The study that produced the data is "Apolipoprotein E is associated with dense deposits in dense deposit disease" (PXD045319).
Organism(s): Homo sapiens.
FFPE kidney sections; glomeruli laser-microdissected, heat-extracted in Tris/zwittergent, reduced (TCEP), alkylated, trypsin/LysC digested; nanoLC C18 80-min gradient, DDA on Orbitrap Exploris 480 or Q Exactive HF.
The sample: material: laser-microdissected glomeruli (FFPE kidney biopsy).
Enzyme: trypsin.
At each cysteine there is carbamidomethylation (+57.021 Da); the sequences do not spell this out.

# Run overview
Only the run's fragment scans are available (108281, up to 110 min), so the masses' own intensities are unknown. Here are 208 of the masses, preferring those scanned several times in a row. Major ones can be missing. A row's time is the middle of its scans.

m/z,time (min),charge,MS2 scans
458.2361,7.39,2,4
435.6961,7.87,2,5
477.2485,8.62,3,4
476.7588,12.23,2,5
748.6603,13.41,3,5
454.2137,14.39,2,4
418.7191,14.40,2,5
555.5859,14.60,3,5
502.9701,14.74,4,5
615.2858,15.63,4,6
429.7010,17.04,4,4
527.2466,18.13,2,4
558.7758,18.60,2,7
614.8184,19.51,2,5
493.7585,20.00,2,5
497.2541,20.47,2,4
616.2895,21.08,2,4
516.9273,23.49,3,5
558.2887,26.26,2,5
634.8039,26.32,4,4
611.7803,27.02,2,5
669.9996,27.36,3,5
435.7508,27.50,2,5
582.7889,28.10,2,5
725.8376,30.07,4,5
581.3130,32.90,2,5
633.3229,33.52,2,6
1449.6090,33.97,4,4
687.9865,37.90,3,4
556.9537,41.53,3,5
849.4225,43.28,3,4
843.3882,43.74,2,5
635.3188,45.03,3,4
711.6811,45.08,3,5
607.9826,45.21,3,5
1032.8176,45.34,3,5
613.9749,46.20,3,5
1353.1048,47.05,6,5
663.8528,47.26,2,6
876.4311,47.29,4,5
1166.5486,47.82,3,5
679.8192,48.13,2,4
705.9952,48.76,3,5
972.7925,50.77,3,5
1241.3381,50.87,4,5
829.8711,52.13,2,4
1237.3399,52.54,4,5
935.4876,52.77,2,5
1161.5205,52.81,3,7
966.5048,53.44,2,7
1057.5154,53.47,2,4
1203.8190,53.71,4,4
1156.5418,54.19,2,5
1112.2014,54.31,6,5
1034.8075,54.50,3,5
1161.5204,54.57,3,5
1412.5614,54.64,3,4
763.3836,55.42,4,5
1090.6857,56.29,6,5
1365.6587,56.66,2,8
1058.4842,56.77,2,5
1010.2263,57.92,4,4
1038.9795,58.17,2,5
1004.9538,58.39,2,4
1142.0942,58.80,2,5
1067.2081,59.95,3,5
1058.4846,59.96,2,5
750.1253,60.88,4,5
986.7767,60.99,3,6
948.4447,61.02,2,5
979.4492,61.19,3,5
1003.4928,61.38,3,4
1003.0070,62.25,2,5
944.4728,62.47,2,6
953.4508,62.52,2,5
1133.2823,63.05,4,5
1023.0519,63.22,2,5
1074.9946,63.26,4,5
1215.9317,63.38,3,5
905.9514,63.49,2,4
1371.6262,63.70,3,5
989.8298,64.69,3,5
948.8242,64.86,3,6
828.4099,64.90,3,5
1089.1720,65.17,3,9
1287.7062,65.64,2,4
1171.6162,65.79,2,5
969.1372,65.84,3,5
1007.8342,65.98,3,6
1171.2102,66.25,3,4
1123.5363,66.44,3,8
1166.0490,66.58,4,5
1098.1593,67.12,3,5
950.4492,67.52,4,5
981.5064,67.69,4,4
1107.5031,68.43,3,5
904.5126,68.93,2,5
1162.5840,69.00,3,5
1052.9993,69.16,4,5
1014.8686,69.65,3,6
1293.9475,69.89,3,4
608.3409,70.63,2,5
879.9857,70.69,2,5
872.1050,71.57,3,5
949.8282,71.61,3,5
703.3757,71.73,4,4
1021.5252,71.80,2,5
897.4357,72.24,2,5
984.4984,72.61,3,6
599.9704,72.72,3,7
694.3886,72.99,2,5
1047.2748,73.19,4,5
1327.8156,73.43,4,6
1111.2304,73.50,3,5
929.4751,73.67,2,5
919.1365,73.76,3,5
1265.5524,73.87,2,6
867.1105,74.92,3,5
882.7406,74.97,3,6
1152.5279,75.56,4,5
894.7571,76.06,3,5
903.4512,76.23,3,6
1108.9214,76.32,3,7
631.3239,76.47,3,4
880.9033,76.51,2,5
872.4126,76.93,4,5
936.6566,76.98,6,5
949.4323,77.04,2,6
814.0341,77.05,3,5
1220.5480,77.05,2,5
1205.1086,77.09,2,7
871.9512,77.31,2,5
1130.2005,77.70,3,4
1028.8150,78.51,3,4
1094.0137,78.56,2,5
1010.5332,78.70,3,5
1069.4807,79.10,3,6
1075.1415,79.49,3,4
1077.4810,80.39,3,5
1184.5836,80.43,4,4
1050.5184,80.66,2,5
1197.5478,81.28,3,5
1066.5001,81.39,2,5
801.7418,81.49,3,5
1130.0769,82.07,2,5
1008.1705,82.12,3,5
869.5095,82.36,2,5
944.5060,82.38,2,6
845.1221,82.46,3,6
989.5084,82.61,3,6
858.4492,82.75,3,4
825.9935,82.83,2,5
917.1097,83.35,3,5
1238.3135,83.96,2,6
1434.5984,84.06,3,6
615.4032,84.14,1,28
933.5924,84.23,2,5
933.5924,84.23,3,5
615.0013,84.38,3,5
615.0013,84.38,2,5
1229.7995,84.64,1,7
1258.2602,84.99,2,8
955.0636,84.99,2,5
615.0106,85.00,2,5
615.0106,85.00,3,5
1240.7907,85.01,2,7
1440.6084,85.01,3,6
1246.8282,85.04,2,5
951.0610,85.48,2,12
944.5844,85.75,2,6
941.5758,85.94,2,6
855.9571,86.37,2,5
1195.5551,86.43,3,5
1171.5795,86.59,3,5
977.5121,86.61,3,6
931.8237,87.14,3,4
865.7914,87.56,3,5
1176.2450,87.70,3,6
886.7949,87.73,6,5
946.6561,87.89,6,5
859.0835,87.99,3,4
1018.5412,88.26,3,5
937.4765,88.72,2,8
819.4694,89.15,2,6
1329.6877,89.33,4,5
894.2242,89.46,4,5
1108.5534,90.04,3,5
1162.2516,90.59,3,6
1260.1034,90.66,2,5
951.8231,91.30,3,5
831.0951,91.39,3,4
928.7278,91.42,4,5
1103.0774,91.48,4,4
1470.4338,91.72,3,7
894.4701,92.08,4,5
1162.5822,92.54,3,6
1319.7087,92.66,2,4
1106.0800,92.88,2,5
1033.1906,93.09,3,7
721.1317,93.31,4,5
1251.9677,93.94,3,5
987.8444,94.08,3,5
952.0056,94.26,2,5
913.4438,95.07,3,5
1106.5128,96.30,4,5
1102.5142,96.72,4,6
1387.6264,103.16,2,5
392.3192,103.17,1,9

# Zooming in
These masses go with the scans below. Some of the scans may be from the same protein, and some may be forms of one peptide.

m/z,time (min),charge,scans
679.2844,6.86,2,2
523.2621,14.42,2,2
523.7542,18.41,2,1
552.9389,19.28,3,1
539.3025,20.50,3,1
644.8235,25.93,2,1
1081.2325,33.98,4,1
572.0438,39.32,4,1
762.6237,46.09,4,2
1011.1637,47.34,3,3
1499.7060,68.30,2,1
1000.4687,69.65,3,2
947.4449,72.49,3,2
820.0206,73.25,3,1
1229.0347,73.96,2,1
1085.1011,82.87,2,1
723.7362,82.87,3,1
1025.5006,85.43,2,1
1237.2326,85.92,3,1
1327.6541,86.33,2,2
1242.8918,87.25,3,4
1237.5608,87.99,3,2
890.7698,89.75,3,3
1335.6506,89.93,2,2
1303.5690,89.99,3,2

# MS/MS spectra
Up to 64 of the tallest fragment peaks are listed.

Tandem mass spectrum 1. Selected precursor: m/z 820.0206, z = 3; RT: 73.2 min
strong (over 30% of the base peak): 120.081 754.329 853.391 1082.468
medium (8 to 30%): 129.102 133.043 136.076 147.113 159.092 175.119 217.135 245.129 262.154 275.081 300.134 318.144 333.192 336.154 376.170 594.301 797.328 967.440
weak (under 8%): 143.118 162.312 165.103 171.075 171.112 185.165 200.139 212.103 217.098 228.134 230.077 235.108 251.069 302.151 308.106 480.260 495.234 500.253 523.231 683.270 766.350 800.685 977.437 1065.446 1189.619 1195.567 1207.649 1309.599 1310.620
Interpretation: FSTMPFMFCNIN(+0.98)NVCNFASR
How sure: very likely
From: Collagen alpha-5(IV) chain (COL4A5, P29400)
Peak annotations: y1 175.12, y2 262.15, y3 333.19, y4 480.26, y5 594.30, y6 754.33, y7 853.39, y8 967.44, y9 1082.47, y10 1195.57, y11 1309.60, b2 235.11, b3 336.15, y2-NH3 245.13, y9-NH3 1065.45, b2-H2O 217.10, b3-H2O 318.14, internal-NI-CO 200.14, internal-NI 228.13, internal-N(+0.98)N 230.08, internal-CN 275.08, internal-FC 308.11, internal-MPF 376.17, internal-PFMFC 683.27, F immonium 120.08, C(cam) immonium 133.04

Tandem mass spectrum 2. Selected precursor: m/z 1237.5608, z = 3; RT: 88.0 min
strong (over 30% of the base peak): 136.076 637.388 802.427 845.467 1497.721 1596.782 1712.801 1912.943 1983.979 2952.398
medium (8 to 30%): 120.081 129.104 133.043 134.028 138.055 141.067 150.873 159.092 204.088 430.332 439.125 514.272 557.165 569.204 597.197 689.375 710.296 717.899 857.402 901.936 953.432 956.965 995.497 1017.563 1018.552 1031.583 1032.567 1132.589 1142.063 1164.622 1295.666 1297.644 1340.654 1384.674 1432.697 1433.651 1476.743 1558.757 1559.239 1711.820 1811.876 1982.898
Interpretation: unassigned

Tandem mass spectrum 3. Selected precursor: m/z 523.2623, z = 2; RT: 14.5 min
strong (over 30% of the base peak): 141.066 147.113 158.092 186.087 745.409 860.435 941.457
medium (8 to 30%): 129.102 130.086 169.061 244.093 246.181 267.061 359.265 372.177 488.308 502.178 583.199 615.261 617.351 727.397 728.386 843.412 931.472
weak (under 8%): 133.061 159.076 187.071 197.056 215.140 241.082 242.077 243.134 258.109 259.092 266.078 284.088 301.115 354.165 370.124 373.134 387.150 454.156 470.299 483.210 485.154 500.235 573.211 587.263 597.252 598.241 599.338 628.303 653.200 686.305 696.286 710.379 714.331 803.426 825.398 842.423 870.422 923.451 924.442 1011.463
Interpretation: NADQEELVK
How sure: near certain
From: Collagen alpha-3(VI) chain (COL6A3, P12111)
Peak annotations: y1 147.11, y2 246.18, y3 359.27, y4 488.31, y5 617.35, y6 745.41, y7 860.44, y8 931.47, b2 186.09, b3 301.12, y1-H2O 129.10, y1-NH3 130.09, y4-H2O 470.30, y5-H2O 599.34, y6-H2O 727.40, y6-NH3 728.39, y7-H2O 842.42, y7-NH3 843.41, b2-NH3 169.06, b3-NH3 284.09, a2 158.09, internal-AD-CO 159.08, internal-AD 187.07, internal-EL-CO 215.14, internal-EE-H2O 241.08, internal-EL 243.13, internal-DQ 244.09, internal-QE 258.11, internal-EE 259.09, internal-EEL-H2O 354.17, internal-EEL 372.18, internal-DQE 373.13, internal-QEE 387.15, internal-QEEL 500.24, internal-DQEE 502.18

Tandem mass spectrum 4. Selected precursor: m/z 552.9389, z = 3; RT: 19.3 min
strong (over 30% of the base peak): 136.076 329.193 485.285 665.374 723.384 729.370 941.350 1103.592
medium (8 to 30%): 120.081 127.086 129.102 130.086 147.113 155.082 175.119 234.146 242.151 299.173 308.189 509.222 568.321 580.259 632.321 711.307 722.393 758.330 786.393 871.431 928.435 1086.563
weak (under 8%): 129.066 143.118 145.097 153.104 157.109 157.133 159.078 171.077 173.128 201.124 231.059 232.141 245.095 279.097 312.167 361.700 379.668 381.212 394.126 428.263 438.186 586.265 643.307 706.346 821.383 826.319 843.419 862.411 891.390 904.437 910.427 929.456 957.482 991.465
Interpretation: GP(+15.99)KGETGDLGPM(+15.99)GVPGR
How sure: likely
From: Collagen alpha-3(VI) chain (COL6A3, P12111), if the peptide is right
Peak annotations: y1 175.12, y2 232.14, y3 329.19, y4 428.26, y5 485.29, y6 632.32, y7 729.37, y8 786.39, b2 171.08, b3 299.17, b7 643.31, b8 758.33, b8++ 379.67, b9 871.43, b10 928.44, y1-H2O 157.11, y3-NH3 312.17, y6-CH4SO 568.32, y7-CH4SO 665.37, y8-CH4SO 722.39, b10-H2O 910.43, a9 843.42

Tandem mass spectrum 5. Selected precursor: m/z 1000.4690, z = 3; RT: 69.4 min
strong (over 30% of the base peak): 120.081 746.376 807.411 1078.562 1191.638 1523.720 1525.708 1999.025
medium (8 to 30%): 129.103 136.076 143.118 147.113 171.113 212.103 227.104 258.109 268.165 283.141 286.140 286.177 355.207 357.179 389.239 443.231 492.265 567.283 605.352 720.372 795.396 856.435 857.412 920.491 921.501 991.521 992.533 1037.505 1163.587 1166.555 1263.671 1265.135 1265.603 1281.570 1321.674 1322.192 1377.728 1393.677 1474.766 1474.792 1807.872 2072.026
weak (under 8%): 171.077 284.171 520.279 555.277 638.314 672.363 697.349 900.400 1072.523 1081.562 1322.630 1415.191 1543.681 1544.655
Interpretation: VSVVAN(+0.98)TPSGPVEAFDFDEYQPEMLEK
How sure: very likely
From: Collagen alpha-3(VI) chain (COL6A3, P12111)
Peak annotations: y1 147.11, y3 389.24, y4 520.28, y6 746.38, y8 1037.51, y9 1166.56, y10 1281.57, y12 1543.68, b3 286.18, b7 672.36, b9 856.44, y1-H2O 129.10, y7-NH3 857.41, b3-H2O 268.17, internal-VAN(+0.98) 286.14, internal-PSGPVE 567.28, F immonium 120.08, Y immonium 136.08

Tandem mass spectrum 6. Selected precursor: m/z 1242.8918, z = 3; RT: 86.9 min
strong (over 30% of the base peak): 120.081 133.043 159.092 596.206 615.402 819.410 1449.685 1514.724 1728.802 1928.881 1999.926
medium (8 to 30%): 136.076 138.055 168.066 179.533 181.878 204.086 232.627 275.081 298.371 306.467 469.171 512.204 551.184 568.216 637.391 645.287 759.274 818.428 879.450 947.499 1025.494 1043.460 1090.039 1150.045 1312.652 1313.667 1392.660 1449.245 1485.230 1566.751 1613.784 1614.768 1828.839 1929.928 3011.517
Interpretation: GTCNYYANSYSFWLATVDVSDMFSKP(+15.99)Q(+0.98)SETLK
How sure: very likely
From: Collagen alpha-5(IV) chain (COL4A5, P29400)
Peak annotations: y7 819.41, y8 947.50, y11 1312.65, y13 1514.72, y14 1613.78, y15 1728.80, y17 1928.88, y18 1999.93, y20++ 1150.05, b5 596.21, b6 759.27, a5 568.22, internal-CN 275.08, F immonium 120.08, C(cam) immonium 133.04, Y immonium 136.08, W immonium 159.09, y11 M+1 1313.67

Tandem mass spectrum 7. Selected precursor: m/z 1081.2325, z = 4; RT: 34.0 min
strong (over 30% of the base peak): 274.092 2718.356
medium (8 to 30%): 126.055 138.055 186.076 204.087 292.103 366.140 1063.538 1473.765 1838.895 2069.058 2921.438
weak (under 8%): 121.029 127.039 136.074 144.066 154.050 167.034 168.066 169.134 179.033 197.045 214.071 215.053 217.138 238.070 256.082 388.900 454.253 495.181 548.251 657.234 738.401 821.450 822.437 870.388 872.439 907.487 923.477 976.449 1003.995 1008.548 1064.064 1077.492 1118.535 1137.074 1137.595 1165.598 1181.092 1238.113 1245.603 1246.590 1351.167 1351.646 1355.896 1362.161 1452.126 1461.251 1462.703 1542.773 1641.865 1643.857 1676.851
Interpretation: no confident match

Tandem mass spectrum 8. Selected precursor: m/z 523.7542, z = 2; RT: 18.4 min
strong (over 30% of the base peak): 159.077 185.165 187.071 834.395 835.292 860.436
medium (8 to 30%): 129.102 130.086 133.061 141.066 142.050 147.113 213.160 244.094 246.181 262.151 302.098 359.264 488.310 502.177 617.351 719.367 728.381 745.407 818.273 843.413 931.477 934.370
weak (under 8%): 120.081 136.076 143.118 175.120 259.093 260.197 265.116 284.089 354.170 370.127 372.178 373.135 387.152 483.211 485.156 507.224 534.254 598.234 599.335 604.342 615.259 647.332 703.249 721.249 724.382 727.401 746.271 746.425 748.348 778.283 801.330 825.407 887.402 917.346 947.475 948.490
Against scan 3, this peptide measures about 0.98 Da heavier. Shared peaks include scan 3's y1, y2, y3, y4, y5, y6, y7 and y8. Moved by the same mass: scan 3's b2 to 187.07, b3 to 302.10.
Interpretation: N(+0.98)ADQEELVK
How sure: near certain
From: Collagen alpha-3(VI) chain (COL6A3, P12111)
Peak annotations: y1 147.11, y2 246.18, y3 359.26, y4 488.31, y5 617.35, y6 745.41, y7 860.44, y8 931.48, b2 187.07, b3 302.10, b7 801.33, y1-H2O 129.10, y1-NH3 130.09, y5-H2O 599.34, y6-H2O 727.40, y6-NH3 728.38, y7-NH3 843.41, b3-H2O 284.09, a2 159.08, internal-LV-CO 185.17, internal-LV 213.16, internal-DQ 244.09, internal-EE 259.09, internal-EEL 372.18, internal-DQE 373.14, internal-QEE 387.15, internal-DQEE 502.18

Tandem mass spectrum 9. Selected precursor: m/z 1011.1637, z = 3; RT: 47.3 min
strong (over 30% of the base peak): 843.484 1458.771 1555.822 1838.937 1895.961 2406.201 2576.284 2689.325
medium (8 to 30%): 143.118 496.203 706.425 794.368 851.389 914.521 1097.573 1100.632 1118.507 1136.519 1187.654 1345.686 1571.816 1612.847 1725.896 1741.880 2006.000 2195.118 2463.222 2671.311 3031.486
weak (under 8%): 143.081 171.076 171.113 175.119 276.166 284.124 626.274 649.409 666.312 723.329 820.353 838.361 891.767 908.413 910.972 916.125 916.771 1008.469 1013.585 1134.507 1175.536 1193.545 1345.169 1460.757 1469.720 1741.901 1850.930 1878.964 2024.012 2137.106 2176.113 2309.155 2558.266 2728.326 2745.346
Interpretation: GLDGP(+15.99)P(+15.99)GPDGLQGP(+15.99)P(+15.99)GPP(+15.99)GTSSVAHGFLITR
How sure: toss-up
Next best: GLDGP(+15.99)P(+15.99)GPDGLQGPP(+15.99)GP(+15.99)P(+15.99)GTSSVAHGFLITR (long shot)
From: Collagen alpha-5(IV) chain (COL4A5, P29400), if the peptide is right
Peak annotations, assuming the first: y1 175.12, y2 276.17, y5 649.41, y6 706.43, y7 843.48, y8 914.52, y9 1013.59, y10 1100.63, y11 1187.65, y14 1458.77, y15 1555.82, y16 1612.85, y17 1725.90, y18 1838.94, y19 1895.96, y20 2024.01, y21 2137.11, y22++ 1097.57, y23 2309.16, y24 2406.20, y25 2463.22, y26 2576.28, y27 2689.33, y27++ 1345.17, y28+++ 916.13, b2 171.11, b7 626.27, b8 723.33, b9 838.36, b11 1008.47, b12 1136.52, b13 1193.55, y18-H2O++ 910.97, y20-H2O 2006.00, y22-H2O 2176.11, y26-H2O 2558.27, y27-H2O 2671.31, y28-H2O 2728.33, b9-H2O 820.35, b12-H2O 1118.51, b13-H2O 1175.54, a2 143.12, prec 3031.49, internal-GP(+15.99)-CO 143.08, internal-GP(+15.99) 171.08, internal-GP(+15.99)P(+15.99) 284.12, internal-P(+15.99)P(+15.99)GPD 496.20

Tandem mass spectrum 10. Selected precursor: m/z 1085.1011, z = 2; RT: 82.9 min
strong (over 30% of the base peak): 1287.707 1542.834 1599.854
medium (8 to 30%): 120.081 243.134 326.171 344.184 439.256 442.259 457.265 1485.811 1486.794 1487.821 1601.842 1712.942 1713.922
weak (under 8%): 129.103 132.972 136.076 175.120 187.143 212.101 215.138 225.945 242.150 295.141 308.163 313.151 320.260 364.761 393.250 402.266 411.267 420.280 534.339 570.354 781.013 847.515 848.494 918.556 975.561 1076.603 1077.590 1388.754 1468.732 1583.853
Interpretation: Q(+0.98)LTLLGGPTPNTGAALEFVLR
How sure: near certain
From: Collagen alpha-3(VI) chain (COL6A3, P12111)
Peak annotations: y1 175.12, y4 534.34, y7 847.52, y8 918.56, y9 975.56, y10 1076.60, y12 1287.71, y13 1388.75, y14 1485.81, y15 1542.83, y16 1599.85, y17 1712.94, b2 243.13, b3 344.18, b4 457.27, b5 570.35, b3-H2O 326.17, b4-H2O 439.26, a2 215.14, internal-PN 212.10, internal-TPN-H2O 295.14, internal-TPN 313.15, F immonium 120.08

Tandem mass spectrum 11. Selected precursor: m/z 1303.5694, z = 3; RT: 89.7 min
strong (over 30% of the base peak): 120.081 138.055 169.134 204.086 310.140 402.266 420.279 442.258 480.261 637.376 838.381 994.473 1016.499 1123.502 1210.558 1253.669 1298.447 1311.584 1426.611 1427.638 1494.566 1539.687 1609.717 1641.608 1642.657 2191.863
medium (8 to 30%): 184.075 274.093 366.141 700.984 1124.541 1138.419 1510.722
Interpretation: CPCCYGPLECPVFPTELAFALDTSEGVN(+0.98)QDTFGR
How sure: long shot
Next best: CPCCYGPLECPVFPTELAFALDTSEGVNQ(+0.98)DTFGR (long shot)
From: Collagen alpha-3(VI) chain (COL6A3, P12111), if the peptide is right
Peak annotations, assuming the first: y4 480.26, y7 838.38, y9 994.47, y10 1123.50, y12 1311.58, y13 1426.61, y14 1539.69, F immonium 120.08

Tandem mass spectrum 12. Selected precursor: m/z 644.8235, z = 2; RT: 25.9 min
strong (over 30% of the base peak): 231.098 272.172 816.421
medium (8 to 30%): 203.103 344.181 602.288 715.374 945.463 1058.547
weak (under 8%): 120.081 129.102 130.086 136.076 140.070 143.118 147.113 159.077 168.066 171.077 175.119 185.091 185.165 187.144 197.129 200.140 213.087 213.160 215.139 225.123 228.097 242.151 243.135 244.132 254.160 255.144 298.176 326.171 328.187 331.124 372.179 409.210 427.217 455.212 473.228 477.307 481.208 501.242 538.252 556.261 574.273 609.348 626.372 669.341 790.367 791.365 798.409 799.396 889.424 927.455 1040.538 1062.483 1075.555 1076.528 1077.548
Interpretation: TELQ(+0.98)TITNDPR
How sure: near certain
From: Collagen alpha-3(VI) chain (COL6A3, P12111)
Peak annotations: y1 175.12, y2 272.17, y4 501.24, y5 602.29, y6 715.37, y7 816.42, y8 945.46, y9 1058.55, b2 231.10, b3 344.18, b4 473.23, b5 574.27, y2-H2O 254.16, y2-NH3 255.14, y7-H2O 798.41, y7-NH3 799.40, y8-H2O 927.46, y9-H2O 1040.54, b2-H2O 213.09, b3-H2O 326.17, b4-H2O 455.21, b5-H2O 556.26, b6-H2O 669.34, a2 203.10, internal-TI-CO 187.14, internal-TI-H2O 197.13, internal-TI 215.14, internal-EL-H2O 225.12, internal-EL 243.14, internal-TND 331.12, internal-ELQ(+0.98) 372.18

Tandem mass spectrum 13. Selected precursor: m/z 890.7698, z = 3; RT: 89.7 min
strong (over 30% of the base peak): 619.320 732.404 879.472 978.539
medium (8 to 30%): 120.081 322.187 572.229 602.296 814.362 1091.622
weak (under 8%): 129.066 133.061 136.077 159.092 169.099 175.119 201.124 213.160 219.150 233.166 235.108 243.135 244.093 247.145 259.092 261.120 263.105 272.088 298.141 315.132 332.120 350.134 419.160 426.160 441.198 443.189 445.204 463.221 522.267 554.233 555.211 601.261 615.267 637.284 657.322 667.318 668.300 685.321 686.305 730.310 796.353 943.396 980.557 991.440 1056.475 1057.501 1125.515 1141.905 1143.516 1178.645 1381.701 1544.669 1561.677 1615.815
Interpretation: unidentified

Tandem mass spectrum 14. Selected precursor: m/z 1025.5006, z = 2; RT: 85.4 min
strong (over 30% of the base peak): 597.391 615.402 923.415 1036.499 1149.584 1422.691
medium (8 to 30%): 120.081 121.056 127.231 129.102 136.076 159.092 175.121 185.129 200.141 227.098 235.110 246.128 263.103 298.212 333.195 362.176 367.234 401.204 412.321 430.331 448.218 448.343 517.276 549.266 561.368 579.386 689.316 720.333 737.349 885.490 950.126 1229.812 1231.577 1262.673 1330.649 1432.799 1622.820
Interpretation: DFVMNLVNSLDIGN(+0.98)DNIR
How sure: likely
From: Collagen alpha-3(VI) chain (COL6A3, P12111), if the peptide is right
Peak annotations: y1 175.12, y4 517.28, y6 689.32, y11 1231.58, y12 1330.65, b2 263.10, b3 362.18, b6 720.33, a2 235.11, F immonium 120.08

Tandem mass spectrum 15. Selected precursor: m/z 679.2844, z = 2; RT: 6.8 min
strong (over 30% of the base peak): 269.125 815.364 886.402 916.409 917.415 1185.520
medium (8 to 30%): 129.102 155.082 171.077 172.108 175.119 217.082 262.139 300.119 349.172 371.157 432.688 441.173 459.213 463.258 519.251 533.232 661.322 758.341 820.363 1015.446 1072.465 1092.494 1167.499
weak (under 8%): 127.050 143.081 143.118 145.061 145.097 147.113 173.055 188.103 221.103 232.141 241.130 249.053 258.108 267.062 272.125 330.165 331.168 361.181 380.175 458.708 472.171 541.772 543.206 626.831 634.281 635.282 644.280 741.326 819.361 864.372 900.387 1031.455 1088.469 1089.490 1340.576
Interpretation: GDPGN(+0.98)PGQDSQER
How sure: near certain
From: Collagen alpha-3(VI) chain (COL6A3, P12111)
Peak annotations: y1 175.12, y4 519.25, y5 634.28, y7 819.36, y8 916.41, y8++ 458.71, y9 1031.46, y10 1088.47, y11 1185.52, b2 173.06, y11-H2O 1167.50, a2 145.06

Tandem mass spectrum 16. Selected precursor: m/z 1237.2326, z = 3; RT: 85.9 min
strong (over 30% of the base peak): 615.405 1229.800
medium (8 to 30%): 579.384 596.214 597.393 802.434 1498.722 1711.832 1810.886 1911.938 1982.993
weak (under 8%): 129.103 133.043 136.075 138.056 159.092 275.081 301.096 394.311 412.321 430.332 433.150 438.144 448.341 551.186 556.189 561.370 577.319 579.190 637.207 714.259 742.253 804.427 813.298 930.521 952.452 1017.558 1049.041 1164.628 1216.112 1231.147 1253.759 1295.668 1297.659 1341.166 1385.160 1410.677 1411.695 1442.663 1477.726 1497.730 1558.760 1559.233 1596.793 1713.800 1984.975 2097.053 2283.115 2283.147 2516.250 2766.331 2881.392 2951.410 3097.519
Relative to scan 6, this peptide measures about 16.98 Da lighter. Recurring here: scan 6's b5. Shifted by that mass: scan 6's y7 to 802.43, y8 to 930.52, y11 to 1295.67, y13 to 1497.73, y14 to 1596.79.
Interpretation: GTCNYYANSYSFWLATVDVSDMFSKPQSETLK
How sure: near certain
From: Collagen alpha-5(IV) chain (COL4A5, P29400)
Peak annotations: y5 577.32, y7 802.43, y8 930.52, y9 1017.56, y10 1164.63, y11 1295.67, y13 1497.73, y14 1596.79, y15 1711.83, y16 1810.89, y17 1911.94, y18 1982.99, y22 2516.25, y24 2766.33, y26 2951.41, b4 433.15, b5 596.21, y1-H2O 129.10, b3-H2O 301.10, b5-NH3 579.19, b6-NH3 742.25, internal-CNY 438.14, C(cam) immonium 133.04, Y immonium 136.08, W immonium 159.09

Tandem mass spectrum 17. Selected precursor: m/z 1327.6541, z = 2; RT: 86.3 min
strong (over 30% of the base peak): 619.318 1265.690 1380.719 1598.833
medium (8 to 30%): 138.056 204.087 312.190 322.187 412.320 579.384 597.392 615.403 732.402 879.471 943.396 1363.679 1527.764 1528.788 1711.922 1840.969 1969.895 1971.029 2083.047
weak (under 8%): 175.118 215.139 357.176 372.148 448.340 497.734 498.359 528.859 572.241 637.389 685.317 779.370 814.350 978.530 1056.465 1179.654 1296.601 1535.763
Interpretation: GADQAELEEIAFDSSLVFIPAEFR
How sure: near certain
From: Collagen alpha-3(VI) chain (COL6A3, P12111)
Peak annotations: y1 175.12, y2 322.19, y5 619.32, y6 732.40, y7 879.47, y8 978.53, y11 1265.69, y12 1380.72, y13 1527.76, y14 1598.83, y15 1711.92, y16 1840.97, y18 2083.05, b4 372.15, b6 572.24, b7 685.32, b8 814.35, b9 943.40, b10 1056.47, y12-NH3 1363.68

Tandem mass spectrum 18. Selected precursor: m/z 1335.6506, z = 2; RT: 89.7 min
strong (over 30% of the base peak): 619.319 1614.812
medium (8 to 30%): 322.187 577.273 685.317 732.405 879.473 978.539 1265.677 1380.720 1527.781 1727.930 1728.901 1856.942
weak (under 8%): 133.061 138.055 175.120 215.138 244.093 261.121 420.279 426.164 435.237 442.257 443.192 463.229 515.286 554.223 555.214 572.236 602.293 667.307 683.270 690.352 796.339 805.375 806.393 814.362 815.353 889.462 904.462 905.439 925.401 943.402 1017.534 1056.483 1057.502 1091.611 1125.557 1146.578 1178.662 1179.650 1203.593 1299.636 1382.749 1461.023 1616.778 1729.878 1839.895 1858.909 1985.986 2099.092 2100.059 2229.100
Interpretation: no peptide assigned

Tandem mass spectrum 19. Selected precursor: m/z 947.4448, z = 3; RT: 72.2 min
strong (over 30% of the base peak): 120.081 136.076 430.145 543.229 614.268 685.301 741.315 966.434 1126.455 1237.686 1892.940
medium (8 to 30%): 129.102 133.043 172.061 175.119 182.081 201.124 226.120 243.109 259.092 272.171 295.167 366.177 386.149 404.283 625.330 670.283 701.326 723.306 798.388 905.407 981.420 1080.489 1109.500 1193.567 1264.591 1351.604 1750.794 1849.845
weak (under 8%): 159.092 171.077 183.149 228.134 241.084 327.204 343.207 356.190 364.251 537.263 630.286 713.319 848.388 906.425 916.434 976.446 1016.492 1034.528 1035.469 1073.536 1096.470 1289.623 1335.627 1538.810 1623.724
Interpretation: HSQTTDAPQCPQGTLQVYEGFSLLY
How sure: very likely
From: Collagen alpha-5(IV) chain (COL4A5, P29400)
Peak annotations: y1 182.08, y2 295.17, b6 670.28, b7 741.32, b9 966.43, b10 1126.46, b16 1750.79, b17 1849.85, b7-H2O 723.31, b17-H2O++ 916.43, b23-H2O++ 1264.59, a7 713.32, internal-PQC 386.15, internal-PQGTLQ 625.33, F immonium 120.08, C(cam) immonium 133.04, Y immonium 136.08

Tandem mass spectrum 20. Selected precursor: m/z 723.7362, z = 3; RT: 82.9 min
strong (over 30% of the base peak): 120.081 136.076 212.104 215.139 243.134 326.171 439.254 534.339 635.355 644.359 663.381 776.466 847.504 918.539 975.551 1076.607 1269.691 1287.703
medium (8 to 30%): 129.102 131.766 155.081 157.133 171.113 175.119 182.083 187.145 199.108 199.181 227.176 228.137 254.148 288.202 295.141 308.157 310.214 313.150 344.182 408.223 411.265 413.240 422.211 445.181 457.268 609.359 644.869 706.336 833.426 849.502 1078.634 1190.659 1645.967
The same neutral mass as scan 10, at another charge and at about the same time. The peaks in common include scan 10's b4, y1, y4, y7, y8, y9, y10 and y12.
Interpretation: Q(+0.98)LTLLGGPTPNTGAALEFVLR
How sure: near certain
From: Collagen alpha-3(VI) chain (COL6A3, P12111)
Peak annotations: y1 175.12, y2 288.20, y4 534.34, y5 663.38, y6 776.47, y7 847.50, y8 918.54, y9 975.55, y10 1076.61, y11 1190.66, y12 1287.70, y12++ 644.36, b2 243.13, b3 344.18, b4 457.27, y12-H2O 1269.69, y12-H2O++ 635.36, b3-H2O 326.17, b4-H2O 439.25, b6-H2O 609.36, a2 215.14, internal-GP 155.08, internal-LG 171.11, internal-PT 199.11, internal-LL-CO 199.18, internal-PN 212.10, internal-LL 227.18, internal-TPN-H2O 295.14, internal-TPN 313.15, F immonium 120.08

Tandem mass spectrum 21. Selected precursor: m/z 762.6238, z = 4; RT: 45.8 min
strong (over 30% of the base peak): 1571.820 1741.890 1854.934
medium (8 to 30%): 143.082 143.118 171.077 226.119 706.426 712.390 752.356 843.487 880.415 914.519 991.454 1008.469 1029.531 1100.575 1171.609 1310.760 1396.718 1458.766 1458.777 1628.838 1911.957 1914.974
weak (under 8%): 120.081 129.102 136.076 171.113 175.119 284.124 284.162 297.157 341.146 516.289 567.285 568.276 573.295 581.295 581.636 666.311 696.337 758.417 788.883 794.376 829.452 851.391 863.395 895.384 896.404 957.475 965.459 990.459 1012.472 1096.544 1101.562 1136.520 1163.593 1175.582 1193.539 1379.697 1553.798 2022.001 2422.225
Interpretation: GLDGP(+15.99)P(+15.99)GPDGLQGP(+15.99)P(+15.99)GP(+15.99)P(+15.99)GTSSVAHGFLITR
How sure: long shot
Next best: GLDGPP(+15.99)GP(+15.99)DGLQGP(+15.99)P(+15.99)GP(+15.99)P(+15.99)GTSSVAHGFLITR (long shot)
From: Collagen alpha-5(IV) chain (COL4A5, P29400), if the peptide is right
Peak annotations, assuming the first: y1 175.12, y6 706.43, y7 843.49, y8 914.52, y14 1458.77, y15 1571.82, y16 1628.84, y17 1741.89, y17+++ 581.30, y18 1854.93, y19 1911.96, y24 2422.23, b2 171.11, b10 895.38, b11 1008.47, b12 1136.52, b13 1193.54, y15-H2O 1553.80, y20-H2O 2022.00, b11-H2O 990.46, a2 143.12, internal-GP(+15.99)-CO 143.08, internal-GP(+15.99) 171.08, internal-GP(+15.99)P(+15.99) 284.12, internal-GP(+15.99)P(+15.99)G 341.15, internal-PDGLQG 568.28, F immonium 120.08

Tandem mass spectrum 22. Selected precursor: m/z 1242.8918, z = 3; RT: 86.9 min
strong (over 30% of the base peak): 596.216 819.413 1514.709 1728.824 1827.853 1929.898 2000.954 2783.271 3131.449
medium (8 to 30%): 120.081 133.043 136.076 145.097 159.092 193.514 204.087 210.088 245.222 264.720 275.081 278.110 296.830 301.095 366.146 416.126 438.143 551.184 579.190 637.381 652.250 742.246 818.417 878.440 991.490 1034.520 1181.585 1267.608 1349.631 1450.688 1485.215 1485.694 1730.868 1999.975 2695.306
Same precursor as scan 6 and at about the same time. Shared peaks include that scan's b5, y7, y13 and y15.
Interpretation: GTCNYYANSYSFWLATVDVSDMFSKP(+15.99)Q(+0.98)SETLK
How sure: very likely
From: Collagen alpha-5(IV) chain (COL4A5, P29400)
Peak annotations: y7 819.41, y9 1034.52, y10 1181.59, y13 1514.71, y15 1728.82, y16 1827.85, y18 1999.98, y24 2783.27, y27 3131.45, b5 596.22, y18-H2O++ 991.49, b3-H2O 301.10, b4-NH3 416.13, b5-NH3 579.19, b6-NH3 742.25, internal-CN 275.08, internal-MFS 366.15, internal-CNY 438.14, F immonium 120.08, C(cam) immonium 133.04, Y immonium 136.08, W immonium 159.09

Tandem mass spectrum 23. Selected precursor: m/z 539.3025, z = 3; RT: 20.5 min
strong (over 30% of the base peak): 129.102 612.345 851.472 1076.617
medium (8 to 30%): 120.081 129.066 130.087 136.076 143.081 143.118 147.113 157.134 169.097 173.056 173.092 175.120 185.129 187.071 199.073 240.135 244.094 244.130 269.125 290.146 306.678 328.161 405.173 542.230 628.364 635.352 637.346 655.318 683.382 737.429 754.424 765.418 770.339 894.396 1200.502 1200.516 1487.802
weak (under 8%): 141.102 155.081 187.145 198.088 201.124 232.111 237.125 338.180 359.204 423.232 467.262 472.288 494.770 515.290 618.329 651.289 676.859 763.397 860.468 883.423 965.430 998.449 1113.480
Interpretation: KDVLTAHPAAPGPVSR
How sure: near certain
From: SUN domain-containing protein 1 (SUN1, O94901)
Peak annotations: y1 175.12, y5 515.29, y6 612.35, y6++ 306.68, y7 683.38, y8 754.42, y9 851.47, y10++ 494.77, y13++ 637.35, y15 1487.80, b2 244.13, b6 628.36, b7 765.42, b9++ 467.26, b8-NH3++ 423.23, a7 737.43, internal-PAA 240.14
Another precursor seems to contribute: ADGATSDDLDLHDDR (3+), giving b2 187.07, b3 244.09, y2 290.15, y3 405.17, y4 542.23, y5 655.32, y6 770.34, y7 883.42, y8 998.45, y9 1113.48, y10 1200.52

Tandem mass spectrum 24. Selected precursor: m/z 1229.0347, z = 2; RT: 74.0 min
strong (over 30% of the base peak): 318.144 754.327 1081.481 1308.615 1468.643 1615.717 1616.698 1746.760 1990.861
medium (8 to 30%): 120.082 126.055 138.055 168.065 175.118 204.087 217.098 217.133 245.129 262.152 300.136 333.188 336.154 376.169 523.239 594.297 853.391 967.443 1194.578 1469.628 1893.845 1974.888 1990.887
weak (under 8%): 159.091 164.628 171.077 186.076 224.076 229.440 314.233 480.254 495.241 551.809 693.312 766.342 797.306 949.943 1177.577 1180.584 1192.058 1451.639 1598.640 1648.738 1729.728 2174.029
Relative to scan 1, the neutral mass is about 0.99 Da lighter. Recurring here: scan 1's y1, y2, y3, y4, y5, y6, y7 and y8. Shifted by that mass: that scan's y9 to 1081.48, y10 to 1194.58, y11 to 1308.62.
Interpretation: FSTMPFMFCNINNVCNFASR
How sure: near certain
From: Collagen alpha-5(IV) chain (COL4A5, P29400)
Peak annotations: y1 175.12, y2 262.15, y3 333.19, y4 480.25, y5 594.30, y6 754.33, y7 853.39, y8 967.44, y9 1081.48, y10 1194.58, y11 1308.62, y12 1468.64, y13 1615.72, y14 1746.76, y15 1893.85, y16 1990.86, b3 336.15, y2-NH3 245.13, y12-NH3 1451.64, y14-NH3 1729.73, b2-H2O 217.10, b3-H2O 318.14, b6-H2O 693.31, internal-MPF 376.17, internal-PFMF 523.24, internal-PFMFCN 797.31, F immonium 120.08

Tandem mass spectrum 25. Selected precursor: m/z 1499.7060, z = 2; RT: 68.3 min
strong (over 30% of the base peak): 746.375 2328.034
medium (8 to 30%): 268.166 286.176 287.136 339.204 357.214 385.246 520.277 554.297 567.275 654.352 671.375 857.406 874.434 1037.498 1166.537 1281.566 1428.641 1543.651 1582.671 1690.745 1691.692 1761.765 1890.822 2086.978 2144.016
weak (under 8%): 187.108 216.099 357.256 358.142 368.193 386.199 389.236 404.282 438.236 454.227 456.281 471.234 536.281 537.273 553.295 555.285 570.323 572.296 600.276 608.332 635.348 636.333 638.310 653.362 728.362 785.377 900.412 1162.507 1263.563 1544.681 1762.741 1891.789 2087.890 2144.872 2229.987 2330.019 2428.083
Compared with scan 5, the neutral mass is about 0.99 Da lighter. Shared peaks include scan 5's b3, y3, y4, y6, y8, y9, y10 and y12. Shifted by that mass: scan 5's b7 to 671.38.
Interpretation: VSVVANTPSGPVEAFDFDEYQPEMLEK
How sure: near certain
From: Collagen alpha-3(VI) chain (COL6A3, P12111)
Peak annotations: y3 389.24, y4 520.28, y6 746.38, y7 874.43, y8 1037.50, y9 1166.54, y10 1281.57, y11 1428.64, y12 1543.65, y13 1690.75, y14 1761.77, y15 1890.82, y20 2328.03, b2 187.11, b3 286.18, b4 385.25, b5 456.28, b6 570.32, b7 671.38, y6-H2O 728.36, y7-NH3 857.41, y10-H2O 1263.56, b3-H2O 268.17, b6-NH3 553.30, b7-H2O 653.36, b7-NH3 654.35, internal-NT 216.10, internal-ANT 287.14, internal-SVVA 357.21, internal-PEM 358.14, internal-PSGPV 438.24, internal-PSGPVE 567.28

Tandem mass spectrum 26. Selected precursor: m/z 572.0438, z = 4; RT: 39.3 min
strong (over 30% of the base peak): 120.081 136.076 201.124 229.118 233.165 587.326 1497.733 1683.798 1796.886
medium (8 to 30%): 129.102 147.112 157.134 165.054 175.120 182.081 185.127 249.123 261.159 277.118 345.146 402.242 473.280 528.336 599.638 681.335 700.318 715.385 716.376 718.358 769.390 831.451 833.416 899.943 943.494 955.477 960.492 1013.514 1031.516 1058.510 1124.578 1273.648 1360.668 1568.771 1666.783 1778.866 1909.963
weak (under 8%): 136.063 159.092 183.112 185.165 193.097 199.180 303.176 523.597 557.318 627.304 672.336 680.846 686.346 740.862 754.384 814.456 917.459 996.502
Interpretation: VEFLLN(+0.98)AHSSKDEVQNAVQR
How sure: very likely
From: Collagen alpha-3(VI) chain (COL6A3, P12111)
Peak annotations: y1 175.12, y2 303.18, y3 402.24, y4 473.28, y5 587.33, y6 715.39, y7 814.46, y8 943.49, y9 1058.51, y11 1273.65, y12 1360.67, y12++ 680.85, y13 1497.73, y14 1568.77, y14+++ 523.60, y15 1683.80, y16 1796.89, y16+++ 599.64, y17 1909.96, y17++ 955.48, y18+++ 686.35, b2 229.12, y12-NH3++ 672.34, y13-NH3++ 740.86, y15-NH3 1666.78, y15-H2O++ 833.42, y16-H2O 1778.87, a2 201.12, internal-FL-CO 233.17, internal-EF-CO 249.12, internal-FL 261.16, internal-EF 277.12, F immonium 120.08

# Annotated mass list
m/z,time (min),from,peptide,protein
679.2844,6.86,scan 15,GDPGN(+0.98)PGQDSQER,COL6A3
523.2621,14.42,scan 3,NADQEELVK,COL6A3
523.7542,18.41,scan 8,N(+0.98)ADQEELVK,COL6A3
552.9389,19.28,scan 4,GP(+15.99)KGETGDLGPM(+15.99)GVPGR (uncertain),"COL6A3, if the peptide is right"
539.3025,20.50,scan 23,KDVLTAHPAAPGPVSR,SUN1
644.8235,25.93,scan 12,TELQ(+0.98)TITNDPR,COL6A3
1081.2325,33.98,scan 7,not assigned,-
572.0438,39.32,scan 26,VEFLLN(+0.98)AHSSKDEVQNAVQR,COL6A3
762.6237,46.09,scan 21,GLDGP(+15.99)P(+15.99)GPDGLQGP(+15.99)P(+15.99)GP(+15.99)P(+15.99)GTSSVAHGFLITR (only a guess),"COL4A5, if the peptide is right"
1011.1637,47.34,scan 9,GLDGP(+15.99)P(+15.99)GPDGLQGP(+15.99)P(+15.99)GPP(+15.99)GTSSVAHGFLITR (uncertain),"COL4A5, if the peptide is right"
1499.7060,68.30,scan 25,VSVVANTPSGPVEAFDFDEYQPEMLEK,COL6A3
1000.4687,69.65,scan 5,VSVVAN(+0.98)TPSGPVEAFDFDEYQPEMLEK,COL6A3
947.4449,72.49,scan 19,HSQTTDAPQCPQGTLQVYEGFSLLY,COL4A5
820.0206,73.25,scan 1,FSTMPFMFCNIN(+0.98)NVCNFASR,COL4A5
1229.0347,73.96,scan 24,FSTMPFMFCNINNVCNFASR,COL4A5
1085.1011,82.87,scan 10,Q(+0.98)LTLLGGPTPNTGAALEFVLR,COL6A3
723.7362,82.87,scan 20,Q(+0.98)LTLLGGPTPNTGAALEFVLR,COL6A3
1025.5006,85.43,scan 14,DFVMNLVNSLDIGN(+0.98)DNIR (uncertain),"COL6A3, if the peptide is right"
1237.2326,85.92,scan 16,GTCNYYANSYSFWLATVDVSDMFSKPQSETLK,COL4A5
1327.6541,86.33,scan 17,GADQAELEEIAFDSSLVFIPAEFR,COL6A3
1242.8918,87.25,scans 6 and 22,GTCNYYANSYSFWLATVDVSDMFSKP(+15.99)Q(+0.98)SETLK,COL4A5
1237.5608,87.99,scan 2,not assigned,-
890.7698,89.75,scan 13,not assigned,-
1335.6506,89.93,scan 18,not assigned,-
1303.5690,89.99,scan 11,CPCCYGPLECPVFPTELAFALDTSEGVN(+0.98)QDTFGR (only a guess),"COL6A3, if the peptide is right"

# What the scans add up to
- Scans 1, 6, 16, 19, 22 and 24: 3 peptides of Collagen alpha-5(IV) chain (COL4A5, P29400). These scans cover residues 1467-1491, 1513-1532 and 1636-1667 of its 1685 residues. Scans 9 and 21 may belong here too.
- Scans 3, 5, 8, 10, 12, 15, 17, 20, 25 and 26: 7 peptides of Collagen alpha-3(VI) chain (COL6A3, P12111). These scans cover residues 586-609, 1097-1117, 1282-1301, 1372-1380, 1581-1591, 1887-1913 and 2155-2167 of its 3177 residues. Scans 4, 11 and 14 may belong here too.